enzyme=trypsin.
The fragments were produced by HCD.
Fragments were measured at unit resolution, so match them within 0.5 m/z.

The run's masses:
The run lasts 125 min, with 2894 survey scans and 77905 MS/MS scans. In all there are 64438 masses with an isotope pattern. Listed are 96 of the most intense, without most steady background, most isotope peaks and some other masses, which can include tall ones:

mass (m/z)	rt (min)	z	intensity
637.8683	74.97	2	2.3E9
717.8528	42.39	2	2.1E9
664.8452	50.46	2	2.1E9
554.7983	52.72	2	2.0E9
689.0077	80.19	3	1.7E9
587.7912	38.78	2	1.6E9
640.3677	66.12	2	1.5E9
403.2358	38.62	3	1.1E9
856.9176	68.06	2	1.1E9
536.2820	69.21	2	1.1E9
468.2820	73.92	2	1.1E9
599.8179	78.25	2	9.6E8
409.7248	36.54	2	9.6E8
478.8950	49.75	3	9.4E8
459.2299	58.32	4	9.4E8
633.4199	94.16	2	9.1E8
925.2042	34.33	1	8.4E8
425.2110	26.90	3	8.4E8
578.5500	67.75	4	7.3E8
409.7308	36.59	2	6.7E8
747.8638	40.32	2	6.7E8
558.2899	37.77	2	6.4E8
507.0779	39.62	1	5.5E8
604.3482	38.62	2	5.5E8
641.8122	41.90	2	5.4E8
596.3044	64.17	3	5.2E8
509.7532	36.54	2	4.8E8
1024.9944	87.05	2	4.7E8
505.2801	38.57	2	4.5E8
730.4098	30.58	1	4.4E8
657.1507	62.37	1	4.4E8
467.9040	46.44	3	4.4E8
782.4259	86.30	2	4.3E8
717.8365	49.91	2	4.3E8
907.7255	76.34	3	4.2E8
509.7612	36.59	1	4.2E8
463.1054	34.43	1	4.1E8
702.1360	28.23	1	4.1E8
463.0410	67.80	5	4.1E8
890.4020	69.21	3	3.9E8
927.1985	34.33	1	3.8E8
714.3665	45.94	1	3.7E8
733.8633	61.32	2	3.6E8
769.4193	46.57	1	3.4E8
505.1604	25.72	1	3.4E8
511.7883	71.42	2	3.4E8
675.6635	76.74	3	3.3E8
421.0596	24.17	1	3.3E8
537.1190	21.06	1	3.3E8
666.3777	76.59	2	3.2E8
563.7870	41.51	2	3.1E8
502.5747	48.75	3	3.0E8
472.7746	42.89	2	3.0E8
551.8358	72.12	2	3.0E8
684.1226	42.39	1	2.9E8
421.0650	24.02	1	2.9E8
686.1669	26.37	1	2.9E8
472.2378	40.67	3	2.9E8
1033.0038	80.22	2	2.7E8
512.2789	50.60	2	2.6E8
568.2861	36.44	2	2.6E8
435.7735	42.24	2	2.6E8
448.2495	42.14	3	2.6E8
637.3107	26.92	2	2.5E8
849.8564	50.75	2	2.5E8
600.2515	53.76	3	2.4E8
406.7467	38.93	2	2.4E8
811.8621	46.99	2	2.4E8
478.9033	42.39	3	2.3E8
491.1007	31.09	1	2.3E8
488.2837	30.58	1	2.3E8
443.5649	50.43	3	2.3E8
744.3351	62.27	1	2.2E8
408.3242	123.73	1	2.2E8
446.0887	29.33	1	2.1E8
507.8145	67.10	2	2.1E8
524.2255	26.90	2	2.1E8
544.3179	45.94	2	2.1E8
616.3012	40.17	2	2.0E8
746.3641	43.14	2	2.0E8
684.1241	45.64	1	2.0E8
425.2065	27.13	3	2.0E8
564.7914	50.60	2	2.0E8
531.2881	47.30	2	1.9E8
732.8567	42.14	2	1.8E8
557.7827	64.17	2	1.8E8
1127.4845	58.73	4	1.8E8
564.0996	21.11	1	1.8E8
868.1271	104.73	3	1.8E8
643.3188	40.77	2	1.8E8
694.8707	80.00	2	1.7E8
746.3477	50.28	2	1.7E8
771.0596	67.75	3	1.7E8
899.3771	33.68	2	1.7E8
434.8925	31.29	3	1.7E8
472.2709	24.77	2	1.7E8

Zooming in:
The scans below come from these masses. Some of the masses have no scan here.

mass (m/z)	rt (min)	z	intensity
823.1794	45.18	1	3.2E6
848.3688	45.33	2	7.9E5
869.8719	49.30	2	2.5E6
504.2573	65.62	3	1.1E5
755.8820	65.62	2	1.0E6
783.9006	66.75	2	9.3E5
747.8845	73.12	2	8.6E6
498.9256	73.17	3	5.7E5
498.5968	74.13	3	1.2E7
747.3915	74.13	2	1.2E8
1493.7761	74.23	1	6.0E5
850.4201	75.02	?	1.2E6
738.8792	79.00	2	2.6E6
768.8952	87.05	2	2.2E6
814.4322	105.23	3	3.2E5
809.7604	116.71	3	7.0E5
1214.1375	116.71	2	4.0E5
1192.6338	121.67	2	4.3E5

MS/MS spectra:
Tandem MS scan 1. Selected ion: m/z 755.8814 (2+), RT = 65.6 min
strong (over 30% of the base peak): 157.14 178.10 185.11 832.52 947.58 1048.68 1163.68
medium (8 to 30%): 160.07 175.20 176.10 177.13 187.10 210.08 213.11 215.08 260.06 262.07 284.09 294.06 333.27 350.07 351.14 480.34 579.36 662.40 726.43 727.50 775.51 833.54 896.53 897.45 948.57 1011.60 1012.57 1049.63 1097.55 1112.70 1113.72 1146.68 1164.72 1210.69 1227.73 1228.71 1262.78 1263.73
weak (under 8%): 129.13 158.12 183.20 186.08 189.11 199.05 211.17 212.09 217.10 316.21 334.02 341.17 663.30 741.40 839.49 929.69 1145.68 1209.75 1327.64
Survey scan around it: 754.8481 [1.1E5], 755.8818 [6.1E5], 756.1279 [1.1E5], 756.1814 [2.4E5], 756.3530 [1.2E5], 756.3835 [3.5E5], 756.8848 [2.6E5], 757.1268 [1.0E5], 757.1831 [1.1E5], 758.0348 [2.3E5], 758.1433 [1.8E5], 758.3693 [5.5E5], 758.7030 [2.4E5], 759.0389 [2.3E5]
Peak labels: 175.20 is y1 +R, 333.27 is y3 +GT, 480.34 is y4 +F, 579.36 is y5 +V, 726.43 is y6 +M[Oxidation], 839.49 is y7 +I, 896.53 is y8 +G, 1011.60 is y9 +N[Deamidated], 1112.70 is y10 +T, 1227.73 is y11 +D, 185.11 is b2 +AI, 316.21 is y3-NH3, 1209.75 is y11-H2O, 1210.69 is y11-NH3, 157.14 is a2 or y1-H2O, 727.50 is y6+i, 897.45 is y8+i, 1012.57 is y9+i, 1113.72 is y10+i, 1228.71 is y11+i
Suggested sequence: AIVDTN[Deamidated]GIM[Oxidation]VFGTR
How sure: 0.98
Also possible: n/a

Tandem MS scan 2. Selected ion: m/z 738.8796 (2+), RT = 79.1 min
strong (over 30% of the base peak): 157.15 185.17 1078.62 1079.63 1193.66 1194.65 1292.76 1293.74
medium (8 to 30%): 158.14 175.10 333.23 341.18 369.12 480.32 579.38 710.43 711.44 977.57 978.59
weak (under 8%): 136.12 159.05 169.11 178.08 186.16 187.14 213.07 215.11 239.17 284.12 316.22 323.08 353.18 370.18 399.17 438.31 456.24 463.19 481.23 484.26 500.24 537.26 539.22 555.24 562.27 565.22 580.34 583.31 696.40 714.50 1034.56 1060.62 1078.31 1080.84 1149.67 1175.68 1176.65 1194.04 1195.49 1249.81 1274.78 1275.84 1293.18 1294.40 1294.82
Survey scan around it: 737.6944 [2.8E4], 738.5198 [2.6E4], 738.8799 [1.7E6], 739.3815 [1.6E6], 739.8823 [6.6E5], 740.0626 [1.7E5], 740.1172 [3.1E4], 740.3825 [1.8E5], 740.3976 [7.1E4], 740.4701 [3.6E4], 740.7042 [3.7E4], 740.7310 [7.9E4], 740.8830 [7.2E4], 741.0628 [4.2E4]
Relative to scan 1, this peptide measures about 34.00 Da lighter. The peaks in common include scan 1's b2, y1, y3 and y4. Shifted by that mass: scan 1's y9 to 977.57, y10 to 1078.62, y11 to 1193.66.
Peak labels: 175.10 is y1 +R, 333.23 is y3 +GT, 480.32 is y4 +F, 710.43 is y6 +MV, 977.57 is y9 +N[Ammonia-loss]GI, 1078.62 is y10 +T, 1193.66 is y11 +D, 1292.76 is y12 +V, 185.17 is b2 +AI, 284.12 is b3 +V, 399.17 is b4 +D, 500.24 is b5 +T, 316.22 is y3-NH3, 463.19 is y4-NH3, 562.27 is y5-NH3, 1060.62 is y10-H2O, 1175.68 is y11-H2O, 1176.65 is y11-NH3, 157.15 is a2, 579.38 is y5 or b6-H2O, 481.23 is y4+i, 711.44 is y6+i, 978.59 is y9+i, 1079.63 is y10+i
Suggested sequence: AIVDTN[Ammonia-loss]GIMVFGTR
How sure: 0.75
Also possible: something else [0.25]

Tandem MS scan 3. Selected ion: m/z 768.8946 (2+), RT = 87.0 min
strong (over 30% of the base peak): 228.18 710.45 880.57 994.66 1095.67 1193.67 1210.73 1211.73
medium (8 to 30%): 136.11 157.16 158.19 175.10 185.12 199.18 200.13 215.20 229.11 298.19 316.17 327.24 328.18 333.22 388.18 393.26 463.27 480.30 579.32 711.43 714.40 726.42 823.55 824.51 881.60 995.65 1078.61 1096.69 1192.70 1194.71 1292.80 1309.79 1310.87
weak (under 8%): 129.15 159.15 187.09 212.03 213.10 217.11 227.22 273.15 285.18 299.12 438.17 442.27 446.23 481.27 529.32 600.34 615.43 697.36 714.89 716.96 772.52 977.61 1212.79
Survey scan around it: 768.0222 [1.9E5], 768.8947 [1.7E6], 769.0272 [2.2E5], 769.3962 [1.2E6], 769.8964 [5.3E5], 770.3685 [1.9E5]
Against scan 1, this peptide measures about 26.03 Da heavier. Shared peaks include scan 1's y1, y3, y4 and y5.
Peak labels: 175.10 is y1 +R, 333.22 is y3 +GT, 480.30 is y4 +F, 579.32 is y5 +V, 710.45 is y6 +M, 823.55 is y7 +I, 880.57 is y8 +G, 994.66 is y9 +N, 1095.67 is y10 +T, 1210.73 is y11 +D, 1309.79 is y12 +V, 228.18 is b2 +[Carbamyl]-AI, 327.24 is b3 +V, 442.27 is b4 +D, 714.40 is b7 +TNG, 157.16 is y1-H2O, 316.17 is y3-NH3, 463.27 is y4-NH3, 977.61 is y9-NH3, 1078.61 is y10-NH3, 1192.70 is y11-H2O, 1193.67 is y11-NH3, 697.36 is b7-NH3, 481.27 is y4+i, 711.43 is y6+i, 824.51 is y7+i, 881.60 is y8+i, 995.65 is y9+i, 1096.69 is y10+i, 1194.71 is y11-NH3+i, 1211.73 is y11+i, 1310.87 is y12+i
Suggested sequence: [Carbamyl]-AIVDTNGIMVFGTR
How sure: 0.80
Also possible: something else [0.20]

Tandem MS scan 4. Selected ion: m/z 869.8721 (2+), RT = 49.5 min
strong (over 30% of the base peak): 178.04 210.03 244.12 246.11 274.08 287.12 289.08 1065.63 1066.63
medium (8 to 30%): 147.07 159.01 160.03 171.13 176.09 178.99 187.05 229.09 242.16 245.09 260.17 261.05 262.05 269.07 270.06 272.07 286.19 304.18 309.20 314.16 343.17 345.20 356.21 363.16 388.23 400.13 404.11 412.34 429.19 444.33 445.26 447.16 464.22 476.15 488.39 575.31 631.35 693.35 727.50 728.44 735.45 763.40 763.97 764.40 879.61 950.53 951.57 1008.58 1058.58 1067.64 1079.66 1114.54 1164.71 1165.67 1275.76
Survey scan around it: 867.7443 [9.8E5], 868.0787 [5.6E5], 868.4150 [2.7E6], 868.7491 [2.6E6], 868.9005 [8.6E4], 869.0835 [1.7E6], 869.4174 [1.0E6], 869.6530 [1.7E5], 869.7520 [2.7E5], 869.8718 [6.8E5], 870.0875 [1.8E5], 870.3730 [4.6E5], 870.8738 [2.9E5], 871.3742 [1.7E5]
Peak labels: 147.07 is y1 +K, 260.17 is y2 +L, 488.39 is y4 +DL, 735.45 is y6 +C[Carbamidomethyl]S, 950.53 is y8 +SQ, 1065.63 is y9 +D, 1164.71 is y10 +V, 159.01 is b1 +[Carbamyl]-D, 287.12 is b2 +Q, 447.16 is b3 +C[Carbamidomethyl], 242.16 is y2-H2O, 269.07 is b2-H2O, 270.06 is b2-NH3, 429.19 is b3-H2O, 575.31 is y5 or b4, 951.57 is y8+i, 1066.63 is y9+i, 1165.67 is y10+i
Suggested sequence: [Carbamyl]-DQC[Carbamidomethyl]QVDSQC[Carbamidomethyl]SDLLK
How sure: 0.80
Also possible: something else [0.20]

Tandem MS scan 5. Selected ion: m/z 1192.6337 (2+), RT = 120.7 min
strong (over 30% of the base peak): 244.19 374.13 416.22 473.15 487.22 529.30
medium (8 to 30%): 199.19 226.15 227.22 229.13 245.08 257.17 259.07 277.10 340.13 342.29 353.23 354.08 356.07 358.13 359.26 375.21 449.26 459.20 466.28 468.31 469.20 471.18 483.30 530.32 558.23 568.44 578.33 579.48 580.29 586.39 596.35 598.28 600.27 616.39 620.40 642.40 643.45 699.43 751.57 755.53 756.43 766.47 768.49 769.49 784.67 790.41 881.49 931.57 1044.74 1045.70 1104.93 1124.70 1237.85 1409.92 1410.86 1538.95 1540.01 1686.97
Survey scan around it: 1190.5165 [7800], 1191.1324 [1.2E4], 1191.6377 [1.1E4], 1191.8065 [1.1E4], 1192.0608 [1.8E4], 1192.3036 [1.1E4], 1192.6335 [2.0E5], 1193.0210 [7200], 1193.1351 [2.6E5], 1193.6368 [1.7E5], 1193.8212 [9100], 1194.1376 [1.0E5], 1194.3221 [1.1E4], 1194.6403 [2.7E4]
Peak labels: 244.19 is y2 +PK, 359.26 is y3 +D, 416.22 is y4 +G, 529.30 is y5 +I, 642.40 is y6 +I, 755.53 is y7 +L, 1124.70 is y10 +QQL, 1237.85 is y11 +I, 1409.92 is y13 +GD, 1538.95 is y14 +E, 227.22 is b2 +IL, 342.29 is b3 +D, 471.18 is b4 +E, 600.27 is b5 +E, 699.43 is b6 +V, 226.15 is y2-H2O, 199.19 is a2, 530.32 is y5+i, 756.43 is y7+i, 1410.86 is y13+i, 1540.01 is y14+i
Suggested sequence: ILDEEVFEGDIQQLLIIGDPK
How sure: 0.99
Also possible: n/a

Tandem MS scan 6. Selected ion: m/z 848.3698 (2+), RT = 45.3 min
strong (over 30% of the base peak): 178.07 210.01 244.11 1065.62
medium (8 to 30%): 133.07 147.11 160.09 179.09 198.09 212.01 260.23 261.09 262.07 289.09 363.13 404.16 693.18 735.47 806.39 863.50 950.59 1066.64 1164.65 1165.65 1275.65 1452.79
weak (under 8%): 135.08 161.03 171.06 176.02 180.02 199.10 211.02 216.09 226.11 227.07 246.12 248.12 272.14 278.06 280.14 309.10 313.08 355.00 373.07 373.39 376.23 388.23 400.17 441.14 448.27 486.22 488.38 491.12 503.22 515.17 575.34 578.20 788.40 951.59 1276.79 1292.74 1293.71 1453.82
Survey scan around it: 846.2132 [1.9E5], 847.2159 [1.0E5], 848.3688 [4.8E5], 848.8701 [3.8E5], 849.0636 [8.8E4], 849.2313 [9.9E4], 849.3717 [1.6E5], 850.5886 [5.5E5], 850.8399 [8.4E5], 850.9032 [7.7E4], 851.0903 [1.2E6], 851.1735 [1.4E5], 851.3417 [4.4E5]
Peak labels: 147.11 is y1 +K, 260.23 is y2 +L, 373.39 is y3 +L, 488.38 is y4 +D, 575.34 is y5 +S, 735.47 is y6 +C[Carbamidomethyl], 863.50 is y7 +Q, 950.59 is y8 +S, 1065.62 is y9 +D, 1164.65 is y10 +V, 1292.74 is y11 +Q, 1452.79 is y12 +C[Carbamidomethyl], 244.11 is b2 +DQ, 404.16 is b3 +C[Carbamidomethyl], 1275.65 is y11-NH3, 226.11 is b2-H2O, 227.07 is b2-NH3, 515.17 is b4-NH3, 216.09 is a2, 376.23 is a3, 951.59 is y8+i, 1066.64 is y9+i, 1165.65 is y10+i, 1276.79 is y11-NH3+i, 1293.71 is y11+i, 1453.82 is y12+i
Suggested sequence: DQC[Carbamidomethyl]QVDSQC[Carbamidomethyl]SDLLK
How sure: 0.99
Also possible: n/a

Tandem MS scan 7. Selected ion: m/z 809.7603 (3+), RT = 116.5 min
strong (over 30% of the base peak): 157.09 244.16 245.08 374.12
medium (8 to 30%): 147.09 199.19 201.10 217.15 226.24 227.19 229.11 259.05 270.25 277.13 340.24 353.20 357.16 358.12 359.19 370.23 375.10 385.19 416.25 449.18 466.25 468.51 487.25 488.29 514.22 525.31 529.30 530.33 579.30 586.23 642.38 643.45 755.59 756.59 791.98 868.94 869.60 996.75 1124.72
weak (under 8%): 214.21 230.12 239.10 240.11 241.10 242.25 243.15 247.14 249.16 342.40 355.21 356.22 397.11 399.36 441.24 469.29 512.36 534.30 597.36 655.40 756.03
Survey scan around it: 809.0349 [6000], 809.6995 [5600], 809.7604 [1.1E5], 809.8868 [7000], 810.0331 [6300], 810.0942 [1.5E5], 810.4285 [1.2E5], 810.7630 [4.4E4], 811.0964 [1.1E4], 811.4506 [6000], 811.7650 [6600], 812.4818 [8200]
Against scan 5, the neutral mass is about 43.01 Da heavier. Shared peaks include that scan's y2, y3, y4, y5, y6, y7 and y10. Shifted by that mass: that scan's b2 to 270.25, b3 to 385.19, b4 to 514.22.
Peak labels: 147.09 is y1 +K, 244.16 is y2 +P, 359.19 is y3 +D, 416.25 is y4 +G, 529.30 is y5 +I, 642.38 is y6 +I, 755.59 is y7 +L, 996.75 is y9 +QL, 1124.72 is y10 +Q, 157.09 is b1 +[Carbamyl]-I, 270.25 is b2 +L, 385.19 is b3 +D, 514.22 is b4 +E, 226.24 is y2-H2O, 512.36 is y5-NH3, 242.25 is a2, 357.16 is a3, 530.33 is y5+i
Suggested sequence: [Carbamyl]-ILDEEVFEGDIQQLLIIGDPK
How sure: 0.90
Also possible: n/a

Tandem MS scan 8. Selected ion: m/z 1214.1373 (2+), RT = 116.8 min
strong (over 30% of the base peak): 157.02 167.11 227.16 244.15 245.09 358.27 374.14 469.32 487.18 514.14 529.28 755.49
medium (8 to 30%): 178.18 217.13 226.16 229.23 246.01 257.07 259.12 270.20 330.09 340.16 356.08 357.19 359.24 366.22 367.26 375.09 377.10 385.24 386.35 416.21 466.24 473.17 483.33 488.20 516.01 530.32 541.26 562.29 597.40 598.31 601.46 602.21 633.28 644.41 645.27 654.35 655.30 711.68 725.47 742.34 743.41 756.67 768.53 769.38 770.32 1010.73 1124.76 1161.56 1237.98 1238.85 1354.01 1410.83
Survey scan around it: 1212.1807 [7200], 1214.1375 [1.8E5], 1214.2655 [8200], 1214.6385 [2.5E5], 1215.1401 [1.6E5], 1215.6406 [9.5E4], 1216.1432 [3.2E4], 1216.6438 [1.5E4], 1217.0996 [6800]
The same neutral mass as scan 7, in a different charge state and at about the same time. Recurring here: scan 7's b2, b3, b4, y2, y4, y5, y7 and y10.
Peak labels: 244.15 is y2 +PK, 416.21 is y4 +GD, 529.28 is y5 +I, 755.49 is y7 +LI, 1124.76 is y10 +QQL, 157.02 is b1 +[Carbamyl]-I, 270.20 is b2 +L, 385.24 is b3 +D, 514.14 is b4 +E, 742.34 is b6 +EV, 226.16 is y2-H2O, 227.16 is y2-NH3, 367.26 is b3-H2O
Suggested sequence: [Carbamyl]-ILDEEVFEGDIQQLLIIGDPK
How sure: 0.90
Also possible: n/a

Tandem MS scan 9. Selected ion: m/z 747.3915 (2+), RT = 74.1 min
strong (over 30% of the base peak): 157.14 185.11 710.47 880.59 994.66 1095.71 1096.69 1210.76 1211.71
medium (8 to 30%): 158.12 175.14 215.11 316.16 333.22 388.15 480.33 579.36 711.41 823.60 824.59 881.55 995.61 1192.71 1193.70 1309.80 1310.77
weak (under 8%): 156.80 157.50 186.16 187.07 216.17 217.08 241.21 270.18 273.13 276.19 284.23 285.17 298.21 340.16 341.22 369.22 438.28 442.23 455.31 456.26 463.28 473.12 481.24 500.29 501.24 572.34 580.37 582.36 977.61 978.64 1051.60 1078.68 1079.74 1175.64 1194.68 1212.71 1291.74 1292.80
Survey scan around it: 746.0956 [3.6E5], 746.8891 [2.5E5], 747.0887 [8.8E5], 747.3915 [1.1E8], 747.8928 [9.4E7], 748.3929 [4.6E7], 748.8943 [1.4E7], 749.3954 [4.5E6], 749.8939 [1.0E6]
Compared with scan 1, the neutral mass is about 16.98 Da lighter. Recurring here: scan 1's b2, y1, y3, y4 and y5. Shifted by that mass: that scan's y9 to 994.66, y10 to 1095.71, y11 to 1210.76.
Peak labels: 175.14 is y1 +R, 276.19 is y2 +T, 333.22 is y3 +G, 480.33 is y4 +F, 579.36 is y5 +V, 710.47 is y6 +M, 823.60 is y7 +I, 880.59 is y8 +G, 994.66 is y9 +N, 1095.71 is y10 +T, 1210.76 is y11 +D, 1309.80 is y12 +V, 185.11 is b2 +AI, 284.23 is b3 +V, 500.29 is b5 +DT, 463.28 is y4-NH3, 977.61 is y9-NH3, 1078.68 is y10-NH3, 1192.71 is y11-H2O, 1193.70 is y11-NH3, 1292.80 is y12-NH3, 157.14 is a2, 481.24 is y4+i, 580.37 is y5+i, 711.41 is y6+i, 824.59 is y7+i, 881.55 is y8+i, 978.64 is y9-NH3+i, 995.61 is y9+i, 1079.74 is y10-NH3+i, 1096.69 is y10+i, 1194.68 is y11-NH3+i, 1211.71 is y11+i, 1310.77 is y12+i
Suggested sequence: AIVDTNGIMVFGTR
How sure: 0.99
Also possible: n/a

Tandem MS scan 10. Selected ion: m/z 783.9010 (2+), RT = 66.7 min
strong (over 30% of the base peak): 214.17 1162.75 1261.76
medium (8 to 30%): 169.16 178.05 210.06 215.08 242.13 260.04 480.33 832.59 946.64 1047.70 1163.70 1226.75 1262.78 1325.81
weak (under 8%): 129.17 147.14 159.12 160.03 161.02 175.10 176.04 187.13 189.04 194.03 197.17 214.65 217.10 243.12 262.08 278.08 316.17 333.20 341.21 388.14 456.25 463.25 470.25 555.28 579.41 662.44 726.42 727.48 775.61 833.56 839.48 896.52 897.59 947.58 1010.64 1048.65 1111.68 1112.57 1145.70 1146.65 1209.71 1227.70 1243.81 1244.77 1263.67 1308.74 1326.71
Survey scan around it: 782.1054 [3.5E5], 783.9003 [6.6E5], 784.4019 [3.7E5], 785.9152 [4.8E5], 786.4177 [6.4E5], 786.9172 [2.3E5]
Against scan 1, this peptide measures about 56.04 Da heavier. The peaks in common include that scan's y1, y3, y4, y5, y6, y7 and y8.
Peak labels: 175.10 is y1 +R, 333.20 is y3 +GT, 480.33 is y4 +F, 579.41 is y5 +V, 726.42 is y6 +M[Oxidation], 839.48 is y7 +I, 896.52 is y8 +G, 1010.64 is y9 +N, 1111.68 is y10 +T, 1226.75 is y11 +D, 1325.81 is y12 +V, 129.17 is b1 +[Carbamidomethyl]-A, 242.13 is b2 +I, 341.21 is b3 +V, 456.25 is b4 +D, 316.17 is y3-NH3, 463.25 is y4-NH3, 1209.71 is y11-NH3, 1308.74 is y12-NH3, 214.17 is a2, 727.48 is y6+i, 897.59 is y8+i, 1112.57 is y10+i, 1227.70 is y11+i, 1326.71 is y12+i
Suggested sequence: [Carbamidomethyl]-AIVDTNGIM[Oxidation]VFGTR
How sure: 0.85
Also possible: something else [0.15]

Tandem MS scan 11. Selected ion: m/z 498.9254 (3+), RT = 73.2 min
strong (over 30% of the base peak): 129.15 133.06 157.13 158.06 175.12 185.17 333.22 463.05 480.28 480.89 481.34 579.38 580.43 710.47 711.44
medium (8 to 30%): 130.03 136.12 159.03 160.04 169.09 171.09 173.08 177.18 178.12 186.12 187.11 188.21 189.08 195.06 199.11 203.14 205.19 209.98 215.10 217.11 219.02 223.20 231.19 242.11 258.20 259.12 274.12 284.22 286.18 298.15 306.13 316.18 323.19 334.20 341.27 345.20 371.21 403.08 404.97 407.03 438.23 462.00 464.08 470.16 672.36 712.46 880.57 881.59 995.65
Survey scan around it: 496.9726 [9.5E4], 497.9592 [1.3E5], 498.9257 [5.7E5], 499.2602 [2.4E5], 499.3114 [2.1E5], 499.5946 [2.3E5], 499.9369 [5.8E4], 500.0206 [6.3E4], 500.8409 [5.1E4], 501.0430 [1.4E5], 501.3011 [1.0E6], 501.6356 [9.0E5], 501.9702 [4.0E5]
Compared with scan 9, this peptide measures about 0.99 Da heavier. Shared peaks include that scan's b2, b3, y1, y3, y4, y5, y6 and y8.
Peak labels: 175.12 is y1 +R, 333.22 is y3 +GT, 480.28 is y4 +F, 579.38 is y5 +V, 710.47 is y6 +M, 880.57 is y8 +GI, 995.65 is y9 +N[Deamidated], 185.17 is b2 +AI, 284.22 is b3 +V, 672.36 is b7, 258.20 is y2-H2O, 316.18 is y3-NH3, 157.13 is a2 or y1-H2O, 580.43 is y5+i, 711.44 is y6+i, 881.59 is y8+i
Suggested sequence: AIVDTN[Deamidated]GIMVFGTR
How sure: 0.95
Also possible: n/a

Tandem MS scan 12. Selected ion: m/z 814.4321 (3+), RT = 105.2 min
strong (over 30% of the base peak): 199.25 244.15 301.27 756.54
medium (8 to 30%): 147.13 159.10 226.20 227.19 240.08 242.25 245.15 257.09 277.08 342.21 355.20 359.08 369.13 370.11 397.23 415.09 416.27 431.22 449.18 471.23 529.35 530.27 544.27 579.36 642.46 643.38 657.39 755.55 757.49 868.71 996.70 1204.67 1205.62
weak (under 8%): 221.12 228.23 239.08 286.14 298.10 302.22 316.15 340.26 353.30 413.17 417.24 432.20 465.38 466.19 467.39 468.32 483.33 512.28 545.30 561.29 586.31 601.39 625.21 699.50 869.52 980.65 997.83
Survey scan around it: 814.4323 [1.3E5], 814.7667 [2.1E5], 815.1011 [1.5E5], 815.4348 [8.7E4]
Compared with scan 5, the neutral mass is about 57.02 Da heavier. Recurring here: that scan's b4, y2, y4, y5, y6 and y7. Moved by the same mass: that scan's b5 to 657.39, b6 to 756.54.
Peak labels: 147.13 is y1 +K, 244.15 is y2 +P, 416.27 is y4 +GD, 529.35 is y5 +I, 642.46 is y6 +I, 755.55 is y7 +L, 868.71 is y8 +L, 996.70 is y9 +Q, 471.23 is b4, 657.39 is b5 +E[Carbamidomethyl], 756.54 is b6 +V, 1204.67 is b10, 226.20 is y2-H2O, 512.28 is y5-NH3, 199.25 is a2, 227.19 is b2 or y2-NH3, 342.21 is b3 or y3-NH3, 757.49 is b6+i, 869.52 is y8+i, 997.83 is y9+i, 1205.62 is b10+i
Suggested sequence: ILDEE[Carbamidomethyl]VFEGDIQQLLIIGDPK
How sure: 0.55
Also possible: ILDE[Carbamidomethyl]EVFEGDIQQLLIIGDPK [0.05]; ILDEEVFE[Carbamidomethyl]GDIQQLLIIGDPK [0.05]; something else [0.35]

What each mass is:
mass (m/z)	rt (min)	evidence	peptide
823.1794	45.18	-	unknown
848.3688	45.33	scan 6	DQC[Carbamidomethyl]QVDSQC[Carbamidomethyl]SDLLK
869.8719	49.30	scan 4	[Carbamyl]-DQC[Carbamidomethyl]QVDSQC[Carbamidomethyl]SDLLK (uncertain)
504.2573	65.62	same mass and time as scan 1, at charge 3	AIVDTN[Deamidated]GIM[Oxidation]VFGTR
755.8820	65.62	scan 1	AIVDTN[Deamidated]GIM[Oxidation]VFGTR
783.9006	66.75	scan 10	[Carbamidomethyl]-AIVDTNGIM[Oxidation]VFGTR
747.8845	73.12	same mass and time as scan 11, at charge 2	AIVDTN[Deamidated]GIMVFGTR
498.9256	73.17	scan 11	AIVDTN[Deamidated]GIMVFGTR
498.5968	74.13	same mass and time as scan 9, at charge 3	AIVDTNGIMVFGTR
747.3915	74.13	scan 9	AIVDTNGIMVFGTR
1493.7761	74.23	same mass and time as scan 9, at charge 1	AIVDTNGIMVFGTR
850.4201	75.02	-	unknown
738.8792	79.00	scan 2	AIVDTN[Ammonia-loss]GIMVFGTR (uncertain)
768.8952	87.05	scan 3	[Carbamyl]-AIVDTNGIMVFGTR (uncertain)
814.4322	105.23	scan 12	ILDEE[Carbamidomethyl]VFEGDIQQLLIIGDPK (uncertain)
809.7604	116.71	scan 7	[Carbamyl]-ILDEEVFEGDIQQLLIIGDPK
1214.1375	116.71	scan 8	[Carbamyl]-ILDEEVFEGDIQQLLIIGDPK
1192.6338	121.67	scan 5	ILDEEVFEGDIQQLLIIGDPK